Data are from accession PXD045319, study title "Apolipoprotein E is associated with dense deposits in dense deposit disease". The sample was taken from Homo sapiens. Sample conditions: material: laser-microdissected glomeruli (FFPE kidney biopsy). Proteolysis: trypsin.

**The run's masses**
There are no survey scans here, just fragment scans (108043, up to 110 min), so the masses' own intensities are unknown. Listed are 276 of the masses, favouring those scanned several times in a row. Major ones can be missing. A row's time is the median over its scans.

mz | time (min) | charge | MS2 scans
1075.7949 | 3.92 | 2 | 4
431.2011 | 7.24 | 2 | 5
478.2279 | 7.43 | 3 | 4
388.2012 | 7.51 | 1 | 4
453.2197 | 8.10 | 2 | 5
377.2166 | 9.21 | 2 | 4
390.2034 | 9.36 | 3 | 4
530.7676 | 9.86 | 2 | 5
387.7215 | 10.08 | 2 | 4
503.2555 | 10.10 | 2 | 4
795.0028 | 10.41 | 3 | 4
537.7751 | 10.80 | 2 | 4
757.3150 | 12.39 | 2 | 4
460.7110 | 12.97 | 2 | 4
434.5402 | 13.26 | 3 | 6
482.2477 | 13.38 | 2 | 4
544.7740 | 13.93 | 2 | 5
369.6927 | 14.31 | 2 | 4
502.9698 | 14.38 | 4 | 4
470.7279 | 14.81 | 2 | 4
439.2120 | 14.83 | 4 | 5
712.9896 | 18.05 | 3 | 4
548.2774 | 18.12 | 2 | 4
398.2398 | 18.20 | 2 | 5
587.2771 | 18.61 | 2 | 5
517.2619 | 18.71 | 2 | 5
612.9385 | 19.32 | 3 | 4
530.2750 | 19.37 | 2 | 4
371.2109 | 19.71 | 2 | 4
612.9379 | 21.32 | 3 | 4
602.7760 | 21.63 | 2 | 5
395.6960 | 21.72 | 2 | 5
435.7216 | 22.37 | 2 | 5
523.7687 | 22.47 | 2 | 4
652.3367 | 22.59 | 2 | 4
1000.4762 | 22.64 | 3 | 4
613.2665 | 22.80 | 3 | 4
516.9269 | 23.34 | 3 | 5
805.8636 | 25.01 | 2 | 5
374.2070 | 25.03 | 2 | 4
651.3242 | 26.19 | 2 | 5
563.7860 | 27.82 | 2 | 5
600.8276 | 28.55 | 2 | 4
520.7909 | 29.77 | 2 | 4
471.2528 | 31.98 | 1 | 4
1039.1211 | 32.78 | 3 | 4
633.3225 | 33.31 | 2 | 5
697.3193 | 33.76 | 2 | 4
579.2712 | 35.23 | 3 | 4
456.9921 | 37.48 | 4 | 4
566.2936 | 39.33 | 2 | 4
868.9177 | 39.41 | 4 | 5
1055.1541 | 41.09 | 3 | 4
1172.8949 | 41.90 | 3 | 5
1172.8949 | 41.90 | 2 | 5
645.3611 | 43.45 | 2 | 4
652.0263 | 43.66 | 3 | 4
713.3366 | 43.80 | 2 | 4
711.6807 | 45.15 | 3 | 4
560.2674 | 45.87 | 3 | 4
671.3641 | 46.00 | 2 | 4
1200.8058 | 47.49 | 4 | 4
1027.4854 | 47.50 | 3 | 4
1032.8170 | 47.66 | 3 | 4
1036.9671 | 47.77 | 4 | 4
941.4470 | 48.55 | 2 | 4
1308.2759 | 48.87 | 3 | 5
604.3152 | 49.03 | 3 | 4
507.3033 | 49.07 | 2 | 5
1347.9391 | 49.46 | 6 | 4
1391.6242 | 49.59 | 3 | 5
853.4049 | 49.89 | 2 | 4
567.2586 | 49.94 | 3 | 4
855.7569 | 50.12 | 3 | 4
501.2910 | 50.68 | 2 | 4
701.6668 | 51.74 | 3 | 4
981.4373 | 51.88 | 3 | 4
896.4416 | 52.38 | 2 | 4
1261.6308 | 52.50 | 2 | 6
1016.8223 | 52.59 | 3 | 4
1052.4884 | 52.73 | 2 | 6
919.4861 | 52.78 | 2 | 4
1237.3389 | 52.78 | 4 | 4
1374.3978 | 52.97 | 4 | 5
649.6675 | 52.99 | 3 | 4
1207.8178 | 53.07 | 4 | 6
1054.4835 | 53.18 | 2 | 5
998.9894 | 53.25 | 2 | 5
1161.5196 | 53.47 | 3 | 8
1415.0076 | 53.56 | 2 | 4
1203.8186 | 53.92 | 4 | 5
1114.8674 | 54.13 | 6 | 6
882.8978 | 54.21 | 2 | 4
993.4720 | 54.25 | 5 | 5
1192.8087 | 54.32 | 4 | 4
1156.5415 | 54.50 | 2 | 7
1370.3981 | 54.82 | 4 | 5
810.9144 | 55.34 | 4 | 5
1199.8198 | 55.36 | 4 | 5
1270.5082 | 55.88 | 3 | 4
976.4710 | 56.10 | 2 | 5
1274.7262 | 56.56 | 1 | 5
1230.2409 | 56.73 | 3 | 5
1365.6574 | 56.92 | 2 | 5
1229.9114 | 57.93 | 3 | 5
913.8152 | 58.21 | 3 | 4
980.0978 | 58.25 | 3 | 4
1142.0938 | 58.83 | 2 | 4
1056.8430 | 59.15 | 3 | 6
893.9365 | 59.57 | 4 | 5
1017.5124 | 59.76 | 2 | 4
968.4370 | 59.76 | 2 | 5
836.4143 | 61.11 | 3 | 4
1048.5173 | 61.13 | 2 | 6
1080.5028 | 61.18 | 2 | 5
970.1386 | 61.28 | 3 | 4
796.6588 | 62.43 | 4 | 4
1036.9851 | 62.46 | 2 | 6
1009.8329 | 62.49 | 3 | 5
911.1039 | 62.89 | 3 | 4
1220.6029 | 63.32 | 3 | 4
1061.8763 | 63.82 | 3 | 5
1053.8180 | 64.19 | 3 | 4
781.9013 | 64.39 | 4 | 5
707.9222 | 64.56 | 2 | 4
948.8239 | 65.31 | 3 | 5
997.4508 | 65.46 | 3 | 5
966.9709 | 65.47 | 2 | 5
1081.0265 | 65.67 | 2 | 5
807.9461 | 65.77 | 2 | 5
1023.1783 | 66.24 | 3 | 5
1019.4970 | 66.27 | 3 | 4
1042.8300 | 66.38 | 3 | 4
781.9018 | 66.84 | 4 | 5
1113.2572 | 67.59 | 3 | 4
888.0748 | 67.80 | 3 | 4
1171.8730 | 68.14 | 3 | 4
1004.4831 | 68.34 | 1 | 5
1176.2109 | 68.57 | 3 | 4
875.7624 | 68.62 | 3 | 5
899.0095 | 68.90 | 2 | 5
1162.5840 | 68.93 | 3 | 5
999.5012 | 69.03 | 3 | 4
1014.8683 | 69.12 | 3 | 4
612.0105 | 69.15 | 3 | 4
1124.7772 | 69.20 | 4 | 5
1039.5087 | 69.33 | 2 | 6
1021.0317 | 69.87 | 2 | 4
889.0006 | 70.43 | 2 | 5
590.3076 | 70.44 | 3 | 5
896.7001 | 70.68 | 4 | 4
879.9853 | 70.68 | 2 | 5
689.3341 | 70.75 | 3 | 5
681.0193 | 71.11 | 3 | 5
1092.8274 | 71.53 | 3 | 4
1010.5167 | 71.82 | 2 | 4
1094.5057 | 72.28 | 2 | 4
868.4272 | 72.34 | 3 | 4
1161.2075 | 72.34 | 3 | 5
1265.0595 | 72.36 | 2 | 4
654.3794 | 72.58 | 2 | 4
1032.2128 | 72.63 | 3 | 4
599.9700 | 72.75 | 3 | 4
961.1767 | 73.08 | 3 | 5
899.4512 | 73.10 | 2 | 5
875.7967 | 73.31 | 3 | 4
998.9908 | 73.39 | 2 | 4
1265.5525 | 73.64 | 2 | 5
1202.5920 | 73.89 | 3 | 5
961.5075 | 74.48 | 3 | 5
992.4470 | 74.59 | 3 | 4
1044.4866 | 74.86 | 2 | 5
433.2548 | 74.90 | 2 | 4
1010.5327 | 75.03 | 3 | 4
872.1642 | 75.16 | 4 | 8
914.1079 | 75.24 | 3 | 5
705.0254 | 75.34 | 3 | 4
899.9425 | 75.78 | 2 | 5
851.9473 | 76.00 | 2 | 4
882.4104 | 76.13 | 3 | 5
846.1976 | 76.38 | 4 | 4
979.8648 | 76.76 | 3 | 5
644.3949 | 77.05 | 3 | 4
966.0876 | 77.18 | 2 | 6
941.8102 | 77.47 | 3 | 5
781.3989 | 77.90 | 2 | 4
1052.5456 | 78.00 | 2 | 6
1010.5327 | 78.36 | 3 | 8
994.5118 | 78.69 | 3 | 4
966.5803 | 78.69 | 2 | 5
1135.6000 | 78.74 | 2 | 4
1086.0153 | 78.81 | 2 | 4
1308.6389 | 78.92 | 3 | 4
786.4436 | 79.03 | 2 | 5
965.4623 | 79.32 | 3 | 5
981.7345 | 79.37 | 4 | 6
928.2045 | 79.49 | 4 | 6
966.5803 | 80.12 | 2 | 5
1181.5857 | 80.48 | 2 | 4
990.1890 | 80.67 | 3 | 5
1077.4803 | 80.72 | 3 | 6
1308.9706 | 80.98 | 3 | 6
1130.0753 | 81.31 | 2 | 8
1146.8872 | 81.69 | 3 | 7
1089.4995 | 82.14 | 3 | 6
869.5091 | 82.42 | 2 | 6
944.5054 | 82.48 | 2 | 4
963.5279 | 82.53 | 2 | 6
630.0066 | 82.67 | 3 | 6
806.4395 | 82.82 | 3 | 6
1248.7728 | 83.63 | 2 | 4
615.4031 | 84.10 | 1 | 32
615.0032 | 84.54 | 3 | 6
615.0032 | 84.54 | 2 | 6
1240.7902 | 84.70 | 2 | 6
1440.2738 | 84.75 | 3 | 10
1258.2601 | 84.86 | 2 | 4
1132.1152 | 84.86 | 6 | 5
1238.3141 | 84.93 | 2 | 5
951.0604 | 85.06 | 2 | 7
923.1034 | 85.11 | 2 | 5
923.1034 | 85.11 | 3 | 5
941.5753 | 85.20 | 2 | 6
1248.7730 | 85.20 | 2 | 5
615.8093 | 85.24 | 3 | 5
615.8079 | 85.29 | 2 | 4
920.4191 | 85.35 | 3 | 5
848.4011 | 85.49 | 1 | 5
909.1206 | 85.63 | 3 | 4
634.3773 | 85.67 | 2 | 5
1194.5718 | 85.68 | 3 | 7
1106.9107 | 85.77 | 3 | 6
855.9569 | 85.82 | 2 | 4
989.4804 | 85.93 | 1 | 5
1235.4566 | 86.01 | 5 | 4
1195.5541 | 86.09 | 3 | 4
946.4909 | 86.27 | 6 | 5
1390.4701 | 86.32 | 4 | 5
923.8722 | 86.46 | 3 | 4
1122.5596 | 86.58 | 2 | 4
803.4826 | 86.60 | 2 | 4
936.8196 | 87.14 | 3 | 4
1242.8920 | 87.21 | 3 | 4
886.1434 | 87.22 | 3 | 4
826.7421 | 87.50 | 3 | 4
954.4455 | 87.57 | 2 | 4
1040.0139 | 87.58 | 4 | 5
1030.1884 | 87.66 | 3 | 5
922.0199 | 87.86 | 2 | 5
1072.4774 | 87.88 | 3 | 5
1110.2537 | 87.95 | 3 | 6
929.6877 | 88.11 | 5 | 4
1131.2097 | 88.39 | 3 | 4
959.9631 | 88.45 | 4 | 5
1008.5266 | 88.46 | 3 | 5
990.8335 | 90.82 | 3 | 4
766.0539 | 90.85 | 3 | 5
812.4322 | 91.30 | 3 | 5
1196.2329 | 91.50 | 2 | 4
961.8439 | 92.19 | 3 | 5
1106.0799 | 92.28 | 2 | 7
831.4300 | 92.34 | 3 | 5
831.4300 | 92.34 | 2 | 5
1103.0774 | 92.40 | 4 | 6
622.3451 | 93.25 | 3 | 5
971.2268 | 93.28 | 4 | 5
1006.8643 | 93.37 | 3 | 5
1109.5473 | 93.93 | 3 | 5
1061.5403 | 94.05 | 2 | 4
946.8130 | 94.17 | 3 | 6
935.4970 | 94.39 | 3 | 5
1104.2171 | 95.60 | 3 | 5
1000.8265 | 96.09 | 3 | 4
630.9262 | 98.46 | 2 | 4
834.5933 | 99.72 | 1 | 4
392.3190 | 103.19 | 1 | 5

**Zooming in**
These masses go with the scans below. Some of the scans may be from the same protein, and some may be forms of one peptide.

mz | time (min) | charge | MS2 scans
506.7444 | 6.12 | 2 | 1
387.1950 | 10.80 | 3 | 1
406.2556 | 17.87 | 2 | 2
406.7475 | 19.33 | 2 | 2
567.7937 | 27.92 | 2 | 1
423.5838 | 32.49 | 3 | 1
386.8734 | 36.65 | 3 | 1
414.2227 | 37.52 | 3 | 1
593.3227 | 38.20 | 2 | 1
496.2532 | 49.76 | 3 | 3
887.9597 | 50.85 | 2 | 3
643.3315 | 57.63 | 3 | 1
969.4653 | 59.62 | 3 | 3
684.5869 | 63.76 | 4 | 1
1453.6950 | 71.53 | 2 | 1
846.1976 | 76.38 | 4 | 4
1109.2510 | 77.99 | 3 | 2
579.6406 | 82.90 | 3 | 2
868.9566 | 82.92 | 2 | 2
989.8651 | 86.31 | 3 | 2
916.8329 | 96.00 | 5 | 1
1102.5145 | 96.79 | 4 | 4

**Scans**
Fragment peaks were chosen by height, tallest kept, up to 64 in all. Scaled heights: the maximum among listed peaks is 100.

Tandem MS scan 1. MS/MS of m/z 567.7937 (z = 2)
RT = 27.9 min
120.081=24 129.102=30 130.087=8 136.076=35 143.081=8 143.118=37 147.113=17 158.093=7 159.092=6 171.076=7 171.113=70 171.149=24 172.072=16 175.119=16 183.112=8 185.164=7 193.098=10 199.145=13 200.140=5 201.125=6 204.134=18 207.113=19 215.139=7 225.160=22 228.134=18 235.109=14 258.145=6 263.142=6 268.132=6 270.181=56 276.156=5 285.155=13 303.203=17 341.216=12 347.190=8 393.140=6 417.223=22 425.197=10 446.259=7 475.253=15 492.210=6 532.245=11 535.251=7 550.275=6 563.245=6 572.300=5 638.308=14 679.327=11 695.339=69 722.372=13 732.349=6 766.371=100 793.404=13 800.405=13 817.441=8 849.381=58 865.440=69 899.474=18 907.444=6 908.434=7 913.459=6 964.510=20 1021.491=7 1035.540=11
Identified fragments: 147.113 -> y1, 276.156 -> y2, 347.190 -> y3, 446.259 -> y4, 722.372 -> y6, 793.404 -> y7, 907.444 -> y8, 1021.491 -> y9, 228.134 -> b2, 129.102 -> y1-H2O, 130.087 -> y1-NH3, 258.145 -> y2-H2O, 200.140 -> a2, 120.081 -> F immonium
Top candidate: LNNAFEVAEK
Assignment confidence: high, 90%
Protein: Alpha-actinin-4 (ACTN4, O43707)

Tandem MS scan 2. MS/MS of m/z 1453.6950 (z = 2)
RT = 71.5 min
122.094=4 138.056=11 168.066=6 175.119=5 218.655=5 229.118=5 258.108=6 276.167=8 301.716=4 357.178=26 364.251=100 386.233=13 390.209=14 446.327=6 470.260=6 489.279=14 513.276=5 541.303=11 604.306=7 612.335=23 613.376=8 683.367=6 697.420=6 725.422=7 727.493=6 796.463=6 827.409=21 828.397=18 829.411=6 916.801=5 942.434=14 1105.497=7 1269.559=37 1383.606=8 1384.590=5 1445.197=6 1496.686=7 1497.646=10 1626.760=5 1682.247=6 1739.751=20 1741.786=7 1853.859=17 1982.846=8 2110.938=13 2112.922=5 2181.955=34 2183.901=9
Identified fragments: 175.119 -> y1, 276.167 -> y2, 390.209 -> y3, 489.279 -> y4, 604.306 -> y5, 828.397 -> y7, 1269.559 -> y10, 1384.590 -> y11, 1497.646 -> y12, 1853.859 -> y15, 1982.846 -> y16, 2110.938 -> y17, 2181.955 -> y18, 229.118 -> b2, 357.178 -> b3, 470.260 -> b4, 541.303 -> b5, 612.335 -> b6, 725.422 -> b7, 796.463 -> b8, 1445.197 -> prec-NH3^2+, 258.108 -> internal-EQ
Top candidate: VEQIAAIAQELNELDYYDSHN(deam)VNTR
Assignment confidence: high, 85%
Protein: Alpha-actinin-4 (ACTN4, O43707)

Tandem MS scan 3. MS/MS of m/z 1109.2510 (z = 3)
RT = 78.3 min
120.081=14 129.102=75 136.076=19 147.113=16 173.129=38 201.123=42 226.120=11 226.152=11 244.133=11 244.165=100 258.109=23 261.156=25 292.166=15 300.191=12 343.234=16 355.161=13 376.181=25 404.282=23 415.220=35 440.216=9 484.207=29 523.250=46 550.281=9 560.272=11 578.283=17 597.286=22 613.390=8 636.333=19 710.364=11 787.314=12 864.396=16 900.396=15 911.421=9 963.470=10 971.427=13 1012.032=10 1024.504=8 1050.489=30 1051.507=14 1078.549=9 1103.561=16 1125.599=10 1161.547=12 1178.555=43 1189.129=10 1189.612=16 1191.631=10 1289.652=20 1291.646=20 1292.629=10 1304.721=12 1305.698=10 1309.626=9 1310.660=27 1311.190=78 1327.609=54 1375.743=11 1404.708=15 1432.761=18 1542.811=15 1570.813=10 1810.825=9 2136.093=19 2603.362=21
Identified fragments: 147.113 -> y1, 261.156 -> y2, 376.181 -> y3, 523.250 -> y4, 636.333 -> y5, 1078.549 -> y9, 1191.631 -> y10, 1304.721 -> y11, 1432.761 -> y12, 1310.660 -> y22^2+, 201.123 -> b2, 300.191 -> b3, 415.220 -> b4, 578.283 -> b5, 1189.129 -> b20^2+, 129.102 -> y1-H2O, 244.133 -> y2-NH3, 2603.362 -> y22-NH3, 560.272 -> b5-H2O, 173.129 -> a2, 1103.561 -> prec-NH3^3+, 440.216 -> internal-PNLD, 120.081 -> F immonium, 136.076 -> Y immonium
Top candidate: SIVDYKPNLDLLEQQHQLIQ(deam)EALIFDNK
Assignment confidence: very high, 98%
Protein: Alpha-actinin-4 (ACTN4, O43707)

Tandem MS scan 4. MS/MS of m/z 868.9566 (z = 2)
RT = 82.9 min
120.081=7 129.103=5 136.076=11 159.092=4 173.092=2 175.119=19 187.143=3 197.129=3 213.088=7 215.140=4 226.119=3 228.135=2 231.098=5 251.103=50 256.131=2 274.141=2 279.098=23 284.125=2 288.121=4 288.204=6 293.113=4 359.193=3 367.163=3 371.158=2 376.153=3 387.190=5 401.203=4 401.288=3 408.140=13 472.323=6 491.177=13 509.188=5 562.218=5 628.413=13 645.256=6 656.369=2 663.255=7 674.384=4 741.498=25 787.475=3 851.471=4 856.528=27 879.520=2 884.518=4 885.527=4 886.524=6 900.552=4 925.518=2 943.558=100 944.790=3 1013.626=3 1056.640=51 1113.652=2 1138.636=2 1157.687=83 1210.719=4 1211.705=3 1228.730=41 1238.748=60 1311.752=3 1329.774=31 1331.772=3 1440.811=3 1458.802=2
Identified fragments: 175.119 -> y1, 288.204 -> y2, 401.288 -> y3, 472.323 -> y4, 628.413 -> y5, 741.498 -> y6, 856.528 -> y7, 943.558 -> y8, 1056.640 -> y9, 1157.687 -> y10, 1228.730 -> y11, 1329.774 -> y12, 1458.802 -> y13, 279.098 -> b2, 408.140 -> b3, 509.188 -> b4, 1210.719 -> y11-H2O, 1211.705 -> y11-NH3, 1311.752 -> y12-H2O, 1440.811 -> y13-H2O, 491.177 -> b4-H2O, 562.218 -> b5-H2O, 663.255 -> b6-H2O, 251.103 -> a2, 173.092 -> internal-TA, 187.143 -> internal-TL-CO, 197.129 -> internal-TL-H2O, 213.088 -> internal-ET-H2O, 215.140 -> internal-TL, 228.135 -> internal-K(fo)A, 231.098 -> internal-ET, 256.131 -> internal-TAT-H2O, 274.141 -> internal-TAT, 293.113 -> internal-YE, 136.076 -> Y immonium
Top candidate: DYETATLSDIK(fo)ALIR
Assignment confidence: high, 90%
Protein: Alpha-actinin-4 (ACTN4, O43707)

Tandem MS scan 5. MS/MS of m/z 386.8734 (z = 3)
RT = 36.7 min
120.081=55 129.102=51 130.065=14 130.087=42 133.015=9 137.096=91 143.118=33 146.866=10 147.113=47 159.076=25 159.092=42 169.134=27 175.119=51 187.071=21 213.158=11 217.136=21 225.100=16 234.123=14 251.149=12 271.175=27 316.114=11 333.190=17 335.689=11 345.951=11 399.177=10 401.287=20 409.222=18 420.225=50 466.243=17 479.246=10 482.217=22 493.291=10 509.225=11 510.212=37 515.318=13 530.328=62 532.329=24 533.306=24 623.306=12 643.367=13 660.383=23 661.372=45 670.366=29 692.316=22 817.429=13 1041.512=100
Identified fragments: 147.113 -> y1, 333.190 -> y2, 420.225 -> y3, 533.306 -> y4, 670.366 -> y5, 335.689 -> y5^2+, 817.429 -> y6, 409.222 -> y6^2+, 466.243 -> y7^2+, 129.102 -> y1-H2O, 130.087 -> y1-NH3, 1041.512 -> y8-H2O, 399.177 -> internal-NFH, 120.081 -> F immonium, 159.092 -> W immonium
Top candidate: VQNFHISWK
Assignment confidence: very high, 99%
Protein: Alpha-actinin-4 (ACTN4, O43707)

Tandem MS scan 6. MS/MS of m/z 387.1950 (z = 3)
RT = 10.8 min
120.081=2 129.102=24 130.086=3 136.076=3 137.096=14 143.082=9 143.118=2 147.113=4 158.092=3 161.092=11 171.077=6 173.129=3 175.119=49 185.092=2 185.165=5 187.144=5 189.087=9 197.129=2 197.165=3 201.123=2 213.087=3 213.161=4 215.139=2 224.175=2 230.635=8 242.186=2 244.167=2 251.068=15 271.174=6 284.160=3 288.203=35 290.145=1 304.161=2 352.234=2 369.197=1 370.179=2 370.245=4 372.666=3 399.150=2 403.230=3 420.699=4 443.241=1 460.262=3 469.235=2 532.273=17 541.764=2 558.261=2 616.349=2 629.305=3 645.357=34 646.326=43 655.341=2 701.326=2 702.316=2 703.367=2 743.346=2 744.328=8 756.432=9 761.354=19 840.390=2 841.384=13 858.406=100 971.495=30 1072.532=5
Identified fragments: 175.119 -> y1, 304.161 -> y2, 460.262 -> y3, 230.635 -> y3^2+, 646.326 -> y5, 761.354 -> y6, 858.406 -> y7, 971.495 -> y8, 1072.532 -> y9, 189.087 -> b2, 158.092 -> y1-NH3, 443.241 -> y3-NH3, 558.261 -> y4-NH3, 629.305 -> y5-NH3, 743.346 -> y6-H2O, 744.328 -> y6-NH3, 372.666 -> y6-NH3^2+, 840.390 -> y7-H2O, 841.384 -> y7-NH3, 420.699 -> y7-H2O^2+, 171.077 -> b2-H2O, 284.160 -> b3-H2O, 161.092 -> a2, 185.092 -> internal-PD-CO, 187.144 -> internal-TL-CO, 197.129 -> internal-TL-H2O, 213.087 -> internal-PD, 215.139 -> internal-TL, 399.150 -> internal-PDAD
Top candidate: STLPDADRER
Assignment confidence: very high, 99%
Protein: Alpha-actinin-4 (ACTN4, O43707)

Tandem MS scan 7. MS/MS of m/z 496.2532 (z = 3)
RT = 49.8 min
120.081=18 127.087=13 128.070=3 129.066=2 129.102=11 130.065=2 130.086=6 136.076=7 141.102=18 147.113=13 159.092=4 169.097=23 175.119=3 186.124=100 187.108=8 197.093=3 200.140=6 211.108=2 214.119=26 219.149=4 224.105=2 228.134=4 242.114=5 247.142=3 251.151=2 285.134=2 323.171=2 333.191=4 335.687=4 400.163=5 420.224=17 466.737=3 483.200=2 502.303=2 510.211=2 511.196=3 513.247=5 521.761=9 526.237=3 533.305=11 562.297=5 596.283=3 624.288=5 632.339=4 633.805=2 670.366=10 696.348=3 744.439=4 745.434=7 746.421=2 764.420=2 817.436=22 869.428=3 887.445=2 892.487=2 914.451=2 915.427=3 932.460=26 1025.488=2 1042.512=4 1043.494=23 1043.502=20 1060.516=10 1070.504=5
Relative to scan 5, this peptide measures about 328.14 Da heavier. The peaks in common include that scan's y1, y2, y3, y4, y5, y5^2+ and y6.
Identified fragments: 147.113 -> y1, 333.191 -> y2, 420.224 -> y3, 533.305 -> y4, 670.366 -> y5, 335.687 -> y5^2+, 817.436 -> y6, 932.460 -> y7, 466.737 -> y7^2+, 1060.516 -> y8, 214.119 -> b2, 129.102 -> y1-H2O, 130.086 -> y1-NH3, 914.451 -> y7-H2O, 915.427 -> y7-NH3, 1042.512 -> y8-H2O, 1043.494 -> y8-NH3, 521.761 -> y8-H2O^2+, 197.093 -> b2-NH3, 186.124 -> a2, 200.140 -> internal-VQ-CO, 228.134 -> internal-VQ, 251.151 -> internal-HI, 285.134 -> internal-FH, 400.163 -> internal-N(deam)FH, 513.247 -> internal-N(deam)FHI, 120.081 -> F immonium, 159.092 -> W immonium
Top candidate: NVNVQN(deam)FHISWK
Assignment confidence: very high, 99%
Protein: Alpha-actinin-4 (ACTN4, O43707)

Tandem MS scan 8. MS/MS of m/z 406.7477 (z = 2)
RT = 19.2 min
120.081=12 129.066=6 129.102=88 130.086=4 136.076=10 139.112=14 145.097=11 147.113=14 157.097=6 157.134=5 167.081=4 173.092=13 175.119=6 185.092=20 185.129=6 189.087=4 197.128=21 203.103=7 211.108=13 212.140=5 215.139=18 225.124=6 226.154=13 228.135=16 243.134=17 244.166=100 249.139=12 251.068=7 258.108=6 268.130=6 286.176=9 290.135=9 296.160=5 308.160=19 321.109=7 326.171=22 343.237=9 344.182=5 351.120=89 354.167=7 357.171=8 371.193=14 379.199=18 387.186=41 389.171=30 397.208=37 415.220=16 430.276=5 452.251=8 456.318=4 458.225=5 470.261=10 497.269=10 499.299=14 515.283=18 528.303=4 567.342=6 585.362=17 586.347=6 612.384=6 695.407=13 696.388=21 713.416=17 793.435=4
Identified fragments: 147.113 -> y1, 244.166 -> y2, 343.237 -> y3, 456.318 -> y4, 585.362 -> y5, 713.416 -> y6, 228.135 -> b2, 470.261 -> b4, 129.102 -> y1-H2O, 130.086 -> y1-NH3, 226.154 -> y2-H2O, 696.388 -> y6-NH3, 211.108 -> b2-NH3, 452.251 -> b4-H2O, 371.193 -> internal-QQ(deam)L
Top candidate: VQQ(deam)LVPK
Assignment confidence: very high, 99%
Protein: Alpha-actinin-4 (ACTN4, O43707)

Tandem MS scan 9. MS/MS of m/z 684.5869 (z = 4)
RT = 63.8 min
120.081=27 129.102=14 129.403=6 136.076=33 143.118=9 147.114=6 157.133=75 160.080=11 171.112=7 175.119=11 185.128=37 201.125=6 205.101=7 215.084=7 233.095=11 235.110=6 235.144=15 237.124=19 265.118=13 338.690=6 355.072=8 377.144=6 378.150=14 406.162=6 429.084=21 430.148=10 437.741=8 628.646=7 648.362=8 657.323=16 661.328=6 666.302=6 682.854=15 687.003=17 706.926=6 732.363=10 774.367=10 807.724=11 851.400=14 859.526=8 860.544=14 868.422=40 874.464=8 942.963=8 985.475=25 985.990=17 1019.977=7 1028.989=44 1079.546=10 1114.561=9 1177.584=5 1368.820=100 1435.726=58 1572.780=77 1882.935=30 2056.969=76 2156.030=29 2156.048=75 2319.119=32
Identified fragments: 175.119 -> y1, 661.328 -> y6, 732.363 -> y7, 874.464 -> y8, 437.741 -> y8^2+, 682.854 -> y13^2+, 1435.726 -> y14, 1572.780 -> y15, 868.422 -> y16^2+, 1882.935 -> y17, 985.475 -> y18^2+, 657.323 -> y18^3+, 2056.969 -> y19, 1028.989 -> y19^2+, 2156.048 -> y20, 2319.119 -> y21, 185.128 -> b2, 1019.977 -> y19-H2O^2+, 157.133 -> a2, 205.101 -> internal-MT-CO, 215.084 -> internal-MT-H2O, 233.095 -> internal-MT, 237.124 -> internal-TY-CO, 265.118 -> internal-TY, 120.081 -> F immonium, 136.076 -> Y immonium
Top candidate: AIMTYVSSFYHAFSGAQK(me)AETAANR
Assignment confidence: high, 90%
Protein: Alpha-actinin-4 (ACTN4, O43707) (or a close relative)

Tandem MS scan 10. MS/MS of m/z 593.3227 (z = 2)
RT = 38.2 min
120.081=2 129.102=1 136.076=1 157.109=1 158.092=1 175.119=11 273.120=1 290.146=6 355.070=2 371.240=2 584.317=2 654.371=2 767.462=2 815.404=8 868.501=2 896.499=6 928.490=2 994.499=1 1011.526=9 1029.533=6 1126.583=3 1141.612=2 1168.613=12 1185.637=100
Identified fragments: 175.119 -> y1, 290.146 -> y2, 815.404 -> y6, 928.490 -> y7, 1029.533 -> y8, 371.240 -> b3, 654.371 -> b5, 767.462 -> b6, 896.499 -> b7, 1011.526 -> b8, 157.109 -> y1-H2O, 158.092 -> y1-NH3, 273.120 -> y2-NH3, 994.499 -> b8-NH3, 868.501 -> a7, 584.317 -> prec-H2O^2+, 1185.637 -> prec
Top candidate: RTIPWLEDR
Assignment confidence: very high, 99%
Protein: Alpha-actinin-4 (ACTN4, O43707)

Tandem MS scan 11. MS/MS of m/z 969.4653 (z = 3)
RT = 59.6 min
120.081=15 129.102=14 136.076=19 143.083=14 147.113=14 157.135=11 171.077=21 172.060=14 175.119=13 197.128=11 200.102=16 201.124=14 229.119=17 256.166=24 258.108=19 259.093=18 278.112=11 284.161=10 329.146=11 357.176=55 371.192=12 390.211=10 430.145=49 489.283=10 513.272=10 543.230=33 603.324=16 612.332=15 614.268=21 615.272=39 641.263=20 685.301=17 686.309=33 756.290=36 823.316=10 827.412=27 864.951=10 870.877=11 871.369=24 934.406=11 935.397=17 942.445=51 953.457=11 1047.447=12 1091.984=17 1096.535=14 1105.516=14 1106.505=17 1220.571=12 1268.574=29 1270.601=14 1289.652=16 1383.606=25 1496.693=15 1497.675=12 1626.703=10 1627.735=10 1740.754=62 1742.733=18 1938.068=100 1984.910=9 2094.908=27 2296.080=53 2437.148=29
Identified fragments: 175.119 -> y1, 390.211 -> y3, 489.283 -> y4, 603.324 -> y5, 827.412 -> y7, 942.445 -> y8, 1105.516 -> y9, 1268.574 -> y10, 1383.606 -> y11, 1496.693 -> y12, 1740.754 -> y14, 870.877 -> y14^2+, 2437.148 -> y21, 229.119 -> b2, 357.176 -> b3, 612.332 -> b6, 1047.447 -> y17-NH3^2+, 201.124 -> a2, 256.166 -> internal-IAA, 329.146 -> internal-AQE, 371.192 -> internal-EQI, 136.076 -> Y immonium
Top candidate: VEQIAAIAQELN(deam)ELDYYDSHNVNTR
Assignment confidence: low, 40%
Protein: Alpha-actinin-4 (ACTN4, O43707), if the peptide is right

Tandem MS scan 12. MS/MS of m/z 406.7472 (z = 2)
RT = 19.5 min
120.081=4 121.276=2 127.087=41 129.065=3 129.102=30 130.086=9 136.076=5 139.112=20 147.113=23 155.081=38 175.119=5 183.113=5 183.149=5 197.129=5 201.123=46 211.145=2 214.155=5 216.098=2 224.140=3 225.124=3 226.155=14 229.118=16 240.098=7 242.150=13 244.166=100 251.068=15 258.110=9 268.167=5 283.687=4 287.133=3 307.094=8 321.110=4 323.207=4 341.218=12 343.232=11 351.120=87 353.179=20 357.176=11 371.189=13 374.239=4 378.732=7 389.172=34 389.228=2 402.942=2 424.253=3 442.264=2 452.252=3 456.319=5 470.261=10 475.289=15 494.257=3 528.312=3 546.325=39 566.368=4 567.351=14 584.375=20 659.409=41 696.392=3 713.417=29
Same precursor as scan 8 and at about the same time. A modification may sit on another residue here, which would move the fragments between the two sites. Shared peaks include that scan's b4, y1, y2, y3, y4 and y6.
Identified fragments: 147.113 -> y1, 244.166 -> y2, 343.232 -> y3, 456.319 -> y4, 584.375 -> y5, 713.417 -> y6, 229.118 -> b2, 357.176 -> b3, 470.261 -> b4, 129.102 -> y1-H2O, 130.086 -> y1-NH3, 226.155 -> y2-H2O, 567.351 -> y5-NH3, 696.392 -> y6-NH3, 452.252 -> b4-H2O, 201.123 -> a2, 442.264 -> a4, 341.218 -> internal-QLV, 371.189 -> internal-Q(deam)QL
Top candidate: VQ(deam)QLVPK
Assignment confidence: very high, 99%
Protein: Alpha-actinin-4 (ACTN4, O43707)

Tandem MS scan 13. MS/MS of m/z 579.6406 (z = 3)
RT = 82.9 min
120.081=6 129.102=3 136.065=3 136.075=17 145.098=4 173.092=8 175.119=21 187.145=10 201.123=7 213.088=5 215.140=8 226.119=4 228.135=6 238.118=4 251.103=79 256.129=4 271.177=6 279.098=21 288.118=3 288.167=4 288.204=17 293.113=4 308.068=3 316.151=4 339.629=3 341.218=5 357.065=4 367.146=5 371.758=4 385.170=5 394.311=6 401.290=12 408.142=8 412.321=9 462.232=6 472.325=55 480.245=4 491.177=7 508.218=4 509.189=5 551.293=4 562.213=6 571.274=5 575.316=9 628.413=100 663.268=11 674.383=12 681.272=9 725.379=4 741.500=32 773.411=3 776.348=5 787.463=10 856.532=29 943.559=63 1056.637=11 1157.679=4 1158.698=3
Same neutral mass as scan 4, at another charge and at about the same time. Shared peaks include that scan's y3, y4, y5, y6, y7, y8, y9 and y10.
Identified fragments: 175.119 -> y1, 288.204 -> y2, 401.290 -> y3, 472.325 -> y4, 628.413 -> y5, 741.500 -> y6, 856.532 -> y7, 943.559 -> y8, 1056.637 -> y9, 1157.679 -> y10, 279.098 -> b2, 408.142 -> b3, 509.189 -> b4, 681.272 -> b6, 271.177 -> y2-NH3, 491.177 -> b4-H2O, 562.213 -> b5-H2O, 663.268 -> b6-H2O, 776.348 -> b7-H2O, 251.103 -> a2, 145.098 -> internal-TA-CO, 173.092 -> internal-TA, 187.145 -> internal-TL-CO, 201.123 -> internal-LS, 215.140 -> internal-TL, 228.135 -> internal-K(fo)A, 293.113 -> internal-YE, 316.151 -> internal-LSD, 341.218 -> internal-IK(fo)A, 136.075 -> Y immonium
Top candidate: DYETATLSDIK(fo)ALIR
Assignment confidence: high, 90%
Protein: Alpha-actinin-4 (ACTN4, O43707)

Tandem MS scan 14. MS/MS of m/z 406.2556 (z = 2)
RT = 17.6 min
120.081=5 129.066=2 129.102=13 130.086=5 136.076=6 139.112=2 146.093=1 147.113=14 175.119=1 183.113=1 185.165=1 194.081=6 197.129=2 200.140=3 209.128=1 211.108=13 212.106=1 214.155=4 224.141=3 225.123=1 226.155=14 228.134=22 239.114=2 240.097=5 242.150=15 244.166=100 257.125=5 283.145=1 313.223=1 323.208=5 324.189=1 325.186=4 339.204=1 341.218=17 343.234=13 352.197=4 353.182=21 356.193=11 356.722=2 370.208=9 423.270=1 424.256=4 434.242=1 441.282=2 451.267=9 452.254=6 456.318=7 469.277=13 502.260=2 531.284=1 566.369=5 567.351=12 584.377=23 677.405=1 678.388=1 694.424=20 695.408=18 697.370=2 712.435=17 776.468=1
Against scan 12, the neutral mass is about 0.98 Da lighter. Shared peaks include scan 12's y1, y2, y3, y4 and y5. Shifted by that mass: scan 12's b2 to 228.134, b3 to 356.193, b4 to 469.277, y6 to 712.435.
Identified fragments: 147.113 -> y1, 244.166 -> y2, 343.234 -> y3, 456.318 -> y4, 584.377 -> y5, 712.435 -> y6, 356.722 -> y6^2+, 228.134 -> b2, 356.193 -> b3, 469.277 -> b4, 129.102 -> y1-H2O, 130.086 -> y1-NH3, 226.155 -> y2-H2O, 567.351 -> y5-NH3, 695.408 -> y6-NH3, 211.108 -> b2-NH3, 451.267 -> b4-H2O, 452.254 -> b4-NH3, 200.140 -> a2, 441.282 -> a4, 197.129 -> internal-VP, 214.155 -> internal-QL-CO, 242.150 -> internal-QL, 257.125 -> internal-QQ, 341.218 -> internal-QLV, 370.208 -> internal-QQL
Top candidate: VQQLVPK
Assignment confidence: very high, 99%
Protein: Alpha-actinin-4 (ACTN4, O43707)

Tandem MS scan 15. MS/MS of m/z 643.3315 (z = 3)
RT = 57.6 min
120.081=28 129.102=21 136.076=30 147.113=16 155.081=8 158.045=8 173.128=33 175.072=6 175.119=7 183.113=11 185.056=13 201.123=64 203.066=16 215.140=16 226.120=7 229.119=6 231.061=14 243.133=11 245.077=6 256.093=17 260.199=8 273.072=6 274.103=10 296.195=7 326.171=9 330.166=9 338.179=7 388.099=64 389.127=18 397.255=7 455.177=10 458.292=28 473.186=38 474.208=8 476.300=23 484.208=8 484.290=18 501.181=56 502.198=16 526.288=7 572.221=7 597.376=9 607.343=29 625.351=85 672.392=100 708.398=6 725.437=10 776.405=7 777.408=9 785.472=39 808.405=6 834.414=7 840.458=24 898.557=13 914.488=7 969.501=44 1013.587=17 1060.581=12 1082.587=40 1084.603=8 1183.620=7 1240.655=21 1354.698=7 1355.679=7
Identified fragments: 147.113 -> y1, 260.199 -> y2, 397.255 -> y3, 484.290 -> y4, 597.376 -> y5, 725.437 -> y6, 840.458 -> y7, 969.501 -> y8, 1082.587 -> y9, 1240.655 -> y11, 1354.698 -> y12, 201.123 -> b2, 129.102 -> y1-H2O, 708.398 -> y6-NH3, 183.113 -> b2-H2O, 296.195 -> b3-H2O, 173.128 -> a2, 330.166 -> internal-SIE
Top candidate: ISIEMNGTLEDQLSHLK
Assignment confidence: very high, 99%
Protein: Alpha-actinin-4 (ACTN4, O43707)

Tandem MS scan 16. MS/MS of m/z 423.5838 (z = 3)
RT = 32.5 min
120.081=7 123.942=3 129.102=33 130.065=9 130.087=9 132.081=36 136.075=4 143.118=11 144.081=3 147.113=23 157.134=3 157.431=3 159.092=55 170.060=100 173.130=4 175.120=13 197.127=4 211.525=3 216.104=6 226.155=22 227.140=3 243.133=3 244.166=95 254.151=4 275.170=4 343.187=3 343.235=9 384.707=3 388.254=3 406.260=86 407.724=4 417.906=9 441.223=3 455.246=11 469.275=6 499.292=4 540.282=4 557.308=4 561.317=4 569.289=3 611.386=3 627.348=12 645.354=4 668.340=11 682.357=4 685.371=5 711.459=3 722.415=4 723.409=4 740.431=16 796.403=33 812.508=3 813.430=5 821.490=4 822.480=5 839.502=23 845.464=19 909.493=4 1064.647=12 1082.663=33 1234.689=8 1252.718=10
Compared with scan 14, the neutral mass is about 457.23 Da heavier. Shared peaks include scan 14's y1, y2 and y3. Shifted by that mass: that scan's b2 to 685.371 (b5 here), b3 to 813.430 (b6 here).
Identified fragments: 147.113 -> y1, 244.166 -> y2, 343.235 -> y3, 406.260 -> y7^2+, 1082.663 -> y9, 557.308 -> b4, 685.371 -> b5, 343.187 -> b5^2+, 813.430 -> b6, 129.102 -> y1-H2O, 130.087 -> y1-NH3, 226.155 -> y2-H2O, 227.140 -> y2-NH3, 1064.647 -> y9-H2O, 540.282 -> b4-NH3, 668.340 -> b5-NH3, 796.403 -> b6-NH3, 909.493 -> b7-NH3, 455.246 -> b7-NH3^2+, 417.906 -> prec-NH3^3+, 197.127 -> internal-VP, 469.275 -> internal-VQQL, 499.292 -> internal-EK(me)VQ, 159.092 -> W immonium
Top candidate: WEK(me)VQQLVPK
Assignment confidence: moderate, 70%
Runners-up: WE(me)KVQQLVPK (very low, 20%)
Protein: Alpha-actinin-4 (ACTN4, O43707)

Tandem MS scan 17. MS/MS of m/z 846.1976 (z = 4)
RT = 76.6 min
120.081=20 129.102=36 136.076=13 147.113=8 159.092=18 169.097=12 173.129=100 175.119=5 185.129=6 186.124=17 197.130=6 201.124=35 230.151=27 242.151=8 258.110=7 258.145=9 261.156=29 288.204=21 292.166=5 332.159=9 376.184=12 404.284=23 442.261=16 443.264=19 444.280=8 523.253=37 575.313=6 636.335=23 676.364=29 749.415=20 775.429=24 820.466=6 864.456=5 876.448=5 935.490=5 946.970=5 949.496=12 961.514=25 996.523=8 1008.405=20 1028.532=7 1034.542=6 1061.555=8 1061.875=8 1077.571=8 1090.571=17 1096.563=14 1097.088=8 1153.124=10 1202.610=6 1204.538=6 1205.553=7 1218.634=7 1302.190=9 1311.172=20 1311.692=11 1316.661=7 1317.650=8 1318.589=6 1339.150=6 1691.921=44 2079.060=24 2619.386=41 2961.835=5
Identified fragments: 147.113 -> y1, 261.156 -> y2, 376.184 -> y3, 523.253 -> y4, 636.335 -> y5, 749.415 -> y6, 820.466 -> y7, 949.496 -> y8, 1077.571 -> y9, 2619.386 -> y22, 258.145 -> b2, 1202.610 -> b10, 2079.060 -> b17, 1096.563 -> b18^2+, 1153.124 -> b19^2+, 129.102 -> y1-H2O, 230.151 -> a2, 120.081 -> F immonium, 136.076 -> Y immonium
Top candidate: (cam)-SIVDYKPNLDLLEQQHQLIQEALIFDNK
Assignment confidence: low, 40%
Runners-up: SIVDYK(cam)PNLDLLEQQHQLIQEALIFDNK (very low, 25%)
Protein: Alpha-actinin-4 (ACTN4, O43707), if the peptide is right

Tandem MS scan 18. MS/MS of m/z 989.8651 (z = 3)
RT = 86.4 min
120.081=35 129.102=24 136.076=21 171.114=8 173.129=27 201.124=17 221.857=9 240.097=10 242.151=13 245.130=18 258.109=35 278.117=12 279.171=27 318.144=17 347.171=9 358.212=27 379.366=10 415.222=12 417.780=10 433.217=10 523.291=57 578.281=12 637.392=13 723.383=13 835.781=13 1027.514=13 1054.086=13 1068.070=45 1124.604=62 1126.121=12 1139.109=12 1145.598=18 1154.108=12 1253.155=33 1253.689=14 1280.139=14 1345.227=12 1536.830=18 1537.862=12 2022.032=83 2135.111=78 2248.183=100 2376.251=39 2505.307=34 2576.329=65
Against scan 3, the neutral mass is about 358.16 Da lighter. Shared peaks include that scan's b2, b4 and b5.
Identified fragments: 279.171 -> y2, 201.124 -> b2, 415.222 -> b4, 578.281 -> b5, 1145.598 -> b10, 2022.032 -> b17, 2135.111 -> b18, 1068.070 -> b18^2+, 2248.183 -> b19, 1124.604 -> b19^2+, 2376.251 -> b20, 2505.307 -> b21, 1253.155 -> b21^2+, 2576.329 -> b22, 1345.227 -> b23^2+, 1280.139 -> b22-NH3^2+, 173.129 -> a2, 240.097 -> internal-EQ-H2O, 242.151 -> internal-QL, 258.109 -> internal-EQ, 120.081 -> F immonium, 136.076 -> Y immonium
Top candidate: SIVDYKPNLDLLEQQHQLIQEALIF
Assignment confidence: high, 90%
Protein: Alpha-actinin-4 (ACTN4, O43707)

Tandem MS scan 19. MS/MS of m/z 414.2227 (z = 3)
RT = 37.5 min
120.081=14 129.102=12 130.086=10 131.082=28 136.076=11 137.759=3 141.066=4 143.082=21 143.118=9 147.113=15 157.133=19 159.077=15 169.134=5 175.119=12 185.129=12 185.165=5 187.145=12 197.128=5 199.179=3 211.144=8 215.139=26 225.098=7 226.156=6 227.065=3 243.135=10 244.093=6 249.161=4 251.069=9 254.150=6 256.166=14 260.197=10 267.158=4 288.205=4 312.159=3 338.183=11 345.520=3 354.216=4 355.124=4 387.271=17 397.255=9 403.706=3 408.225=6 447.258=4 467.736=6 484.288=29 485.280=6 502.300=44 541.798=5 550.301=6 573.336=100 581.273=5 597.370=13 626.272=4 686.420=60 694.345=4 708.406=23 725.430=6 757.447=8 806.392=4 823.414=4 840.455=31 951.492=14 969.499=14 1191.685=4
Relative to scan 15, the neutral mass is about 687.33 Da lighter. Shared peaks include that scan's y1, y2, y3, y4, y5, y6, y7 and y8.
Identified fragments: 147.113 -> y1, 260.197 -> y2, 397.255 -> y3, 484.288 -> y4, 597.370 -> y5, 725.430 -> y6, 840.455 -> y7, 969.499 -> y8, 541.798 -> y9^2+, 159.077 -> b2, 129.102 -> y1-H2O, 130.086 -> y1-NH3, 708.406 -> y6-NH3, 354.216 -> y6-H2O^2+, 951.492 -> y8-H2O, 141.066 -> b2-H2O, 254.150 -> b3-H2O, 626.272 -> b6-H2O, 131.082 -> a2, 408.225 -> prec-H2O^3+, 338.183 -> internal-LSH
Top candidate: GTLEDQLSHLK
Assignment confidence: very high, 99%
Protein: Alpha-actinin-4 (ACTN4, O43707)

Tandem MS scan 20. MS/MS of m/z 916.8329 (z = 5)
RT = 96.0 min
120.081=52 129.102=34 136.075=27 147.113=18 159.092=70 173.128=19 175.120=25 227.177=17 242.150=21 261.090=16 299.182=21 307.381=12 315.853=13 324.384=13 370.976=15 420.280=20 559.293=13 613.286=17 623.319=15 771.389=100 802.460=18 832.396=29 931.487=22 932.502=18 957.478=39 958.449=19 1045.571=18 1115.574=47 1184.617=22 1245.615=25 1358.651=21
Identified fragments: 147.113 -> y1, 832.396 -> y7, 1115.574 -> y10, 299.182 -> b3, 771.389 -> b7, 957.478 -> b8, 129.102 -> y1-H2O, 227.177 -> internal-LI, 242.150 -> internal-LQ, 261.090 -> internal-ME, 120.081 -> F immonium, 159.092 -> W immonium
Top candidate: RAAPFNNWMESAM(ox)EDLQDMFIVHTIEEIEGLISAHDQFK isolated at M+1
Assignment confidence: very low, 25%
Runners-up: RAAPFNNWMESAMEDLQDM(ox)FIVHTIEEIEGLISAHDQFK isolated at M+1 (very low, 25%); RAAPFNNWM(ox)ESAMEDLQDMFIVHTIEEIEGLISAHDQFK isolated at M+1 (very low, 10%)
Protein: Alpha-actinin-4 (ACTN4, O43707), if the peptide is right

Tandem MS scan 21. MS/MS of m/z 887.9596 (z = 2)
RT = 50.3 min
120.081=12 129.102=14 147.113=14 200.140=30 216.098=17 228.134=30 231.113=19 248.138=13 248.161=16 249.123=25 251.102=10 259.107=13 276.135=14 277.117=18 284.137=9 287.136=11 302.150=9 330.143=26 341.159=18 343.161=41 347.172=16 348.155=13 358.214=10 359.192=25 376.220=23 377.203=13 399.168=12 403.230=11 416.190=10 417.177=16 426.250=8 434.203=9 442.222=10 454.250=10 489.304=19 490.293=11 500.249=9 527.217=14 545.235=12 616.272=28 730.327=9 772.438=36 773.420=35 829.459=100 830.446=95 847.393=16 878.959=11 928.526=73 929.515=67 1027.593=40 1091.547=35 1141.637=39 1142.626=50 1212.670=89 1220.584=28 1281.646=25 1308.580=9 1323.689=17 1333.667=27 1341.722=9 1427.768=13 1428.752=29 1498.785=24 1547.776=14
Identified fragments: 147.113 -> y1, 248.161 -> y2, 376.220 -> y3, 489.304 -> y4, 772.438 -> y6, 829.459 -> y7, 928.526 -> y8, 1027.593 -> y9, 1141.637 -> y10, 1212.670 -> y11, 1341.722 -> y12, 1428.752 -> y13, 276.135 -> b2, 347.172 -> b3, 434.203 -> b4, 847.393 -> b8, 129.102 -> y1-H2O, 358.214 -> y3-H2O, 359.192 -> y3-NH3, 259.107 -> b2-NH3, 330.143 -> b3-NH3, 416.190 -> b4-H2O, 417.177 -> b4-NH3, 545.235 -> b5-H2O, 616.272 -> b6-H2O, 248.138 -> a2, 878.959 -> prec-H2O^2+, 341.159 -> internal-GPW, 120.081 -> F immonium
Top candidate: QFASQ(deam)ANVVGPWIQTK
Assignment confidence: moderate, 80%
Runners-up: Q(deam)FASQANVVGPWIQTK (very low, 15%)
Protein: Alpha-actinin-4 (ACTN4, O43707)

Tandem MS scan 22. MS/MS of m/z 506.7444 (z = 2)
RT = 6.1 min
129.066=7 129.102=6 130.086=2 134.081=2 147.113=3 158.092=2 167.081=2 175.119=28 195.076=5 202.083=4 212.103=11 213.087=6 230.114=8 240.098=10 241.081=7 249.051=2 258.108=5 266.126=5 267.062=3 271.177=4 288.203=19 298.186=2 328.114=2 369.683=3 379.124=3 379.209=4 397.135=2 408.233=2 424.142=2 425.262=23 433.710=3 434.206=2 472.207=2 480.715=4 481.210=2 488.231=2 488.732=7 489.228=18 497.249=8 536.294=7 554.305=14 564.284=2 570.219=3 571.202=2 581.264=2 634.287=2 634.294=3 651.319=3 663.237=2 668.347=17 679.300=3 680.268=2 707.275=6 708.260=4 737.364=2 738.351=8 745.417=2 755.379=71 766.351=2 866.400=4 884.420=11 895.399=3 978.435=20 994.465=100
Identified fragments: 175.119 -> y1, 288.203 -> y2, 425.262 -> y3, 554.305 -> y4, 668.347 -> y5, 755.379 -> y6, 884.420 -> y7, 258.108 -> b2, 158.092 -> y1-NH3, 271.177 -> y2-NH3, 408.233 -> y3-NH3, 536.294 -> y4-H2O, 651.319 -> y5-NH3, 737.364 -> y6-H2O, 738.351 -> y6-NH3, 369.683 -> y6-NH3^2+, 433.710 -> y7-H2O^2+, 434.206 -> y7-NH3^2+, 240.098 -> b2-H2O, 241.081 -> b2-NH3, 328.114 -> b3-NH3, 570.219 -> b5-H2O, 571.202 -> b5-NH3, 707.275 -> b6-H2O, 708.260 -> b6-NH3, 230.114 -> a2, 202.083 -> internal-SN
Top candidate: QQ(deam)SNEHLR
Assignment confidence: very high, 99%
Protein: Alpha-actinin-4 (ACTN4, O43707)

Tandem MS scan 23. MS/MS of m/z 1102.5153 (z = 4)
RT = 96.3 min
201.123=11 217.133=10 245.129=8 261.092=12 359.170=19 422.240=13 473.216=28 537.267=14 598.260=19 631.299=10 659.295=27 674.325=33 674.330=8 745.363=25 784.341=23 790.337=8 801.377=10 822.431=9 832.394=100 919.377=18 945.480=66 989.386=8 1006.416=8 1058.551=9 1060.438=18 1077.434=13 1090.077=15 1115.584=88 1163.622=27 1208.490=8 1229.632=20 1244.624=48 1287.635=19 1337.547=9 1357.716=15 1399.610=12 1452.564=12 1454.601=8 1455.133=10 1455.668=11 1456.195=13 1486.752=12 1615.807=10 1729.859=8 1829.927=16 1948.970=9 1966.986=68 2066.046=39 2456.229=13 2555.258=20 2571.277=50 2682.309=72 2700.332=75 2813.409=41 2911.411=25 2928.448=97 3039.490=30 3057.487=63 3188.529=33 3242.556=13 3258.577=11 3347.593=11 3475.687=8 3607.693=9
Identified fragments: 422.240 -> y3, 537.267 -> y4, 674.325 -> y5, 745.363 -> y6, 832.394 -> y7, 945.480 -> y8, 1115.584 -> y10, 1244.624 -> y11, 1357.716 -> y12, 1486.752 -> y13, 1615.807 -> y14, 1829.927 -> y16, 1966.986 -> y17, 2066.046 -> y18, 1090.077 -> y19^2+, 2700.332 -> y23, 2813.409 -> y24, 2928.448 -> y25, 3057.487 -> y26, 3188.529 -> y27, 1948.970 -> y17-H2O, 2555.258 -> y22-NH3, 2682.309 -> y23-H2O, 2911.411 -> y25-NH3, 3039.490 -> y26-H2O, 3242.556 -> y28-NH3, 598.260 -> b6-NH3, 784.341 -> b7-NH3, 201.123 -> internal-IS, 217.133 -> internal-PF-CO, 245.129 -> internal-PF, 261.092 -> internal-ME, 359.170 -> internal-PFN, 473.216 -> internal-PFNN, 659.295 -> internal-PFNNW, 790.337 -> internal-PFNNWM
Top candidate: AAPFNNWMESAMEDLQDMFIVHTIEEIEGLISAHDQFK
Assignment confidence: very high, 99%
Protein: Alpha-actinin-4 (ACTN4, O43707)

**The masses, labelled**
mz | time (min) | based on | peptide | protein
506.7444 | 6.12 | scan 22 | QQ(deam)SNEHLR | ACTN4
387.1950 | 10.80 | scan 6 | STLPDADRER | ACTN4
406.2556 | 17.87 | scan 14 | VQQLVPK | ACTN4
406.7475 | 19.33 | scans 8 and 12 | VQ(deam)QLVPK | ACTN4
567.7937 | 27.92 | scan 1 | LNNAFEVAEK | ACTN4
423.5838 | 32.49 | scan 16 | WEK(me)VQQLVPK (site uncertain) | ACTN4
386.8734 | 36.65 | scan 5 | VQNFHISWK | ACTN4
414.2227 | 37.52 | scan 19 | GTLEDQLSHLK | ACTN4
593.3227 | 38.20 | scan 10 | RTIPWLEDR | ACTN4
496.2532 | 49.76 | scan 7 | NVNVQN(deam)FHISWK | ACTN4
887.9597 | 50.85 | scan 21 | QFASQ(deam)ANVVGPWIQTK (site uncertain) | ACTN4
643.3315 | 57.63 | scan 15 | ISIEMNGTLEDQLSHLK | ACTN4
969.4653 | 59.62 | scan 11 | VEQIAAIAQELN(deam)ELDYYDSHNVNTR (only a guess) | ACTN4, if the peptide is right
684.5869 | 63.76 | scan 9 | AIMTYVSSFYHAFSGAQK(me)AETAANR | ACTN4 (or a close relative)
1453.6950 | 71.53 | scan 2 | VEQIAAIAQELNELDYYDSHN(deam)VNTR | ACTN4
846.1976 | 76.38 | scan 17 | (cam)-SIVDYKPNLDLLEQQHQLIQEALIFDNK (only a guess) | ACTN4, if the peptide is right
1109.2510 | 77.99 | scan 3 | SIVDYKPNLDLLEQQHQLIQ(deam)EALIFDNK | ACTN4
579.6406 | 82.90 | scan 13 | DYETATLSDIK(fo)ALIR | ACTN4
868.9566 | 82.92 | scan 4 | DYETATLSDIK(fo)ALIR | ACTN4
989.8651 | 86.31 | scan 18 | SIVDYKPNLDLLEQQHQLIQEALIF | ACTN4
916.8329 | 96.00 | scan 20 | RAAPFNNWMESAM(ox)EDLQDMFIVHTIEEIEGLISAHDQFK isolated at M+1 (only a guess) | ACTN4, if the peptide is right
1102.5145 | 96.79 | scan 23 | AAPFNNWMESAMEDLQDMFIVHTIEEIEGLISAHDQFK | ACTN4

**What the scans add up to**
- Scans 1, 2, 3, 4, 5, 6, 7, 8, 9, 10, 12, 13, 14, 15, 16, 18, 19, 21, 22 and 23: 17 peptides of Alpha-actinin-4 (ACTN4, O43707). These scans cover residues 182-193, 224-233, 256-280, 311-319, 440-454, 470-494, 537-584, 623-632, 644-651, 653-668, 675-691 and 696-723 of its 911 residues. 1 of the peptides could also come from a close relative. Scans 11, 17 and 20 may belong here too.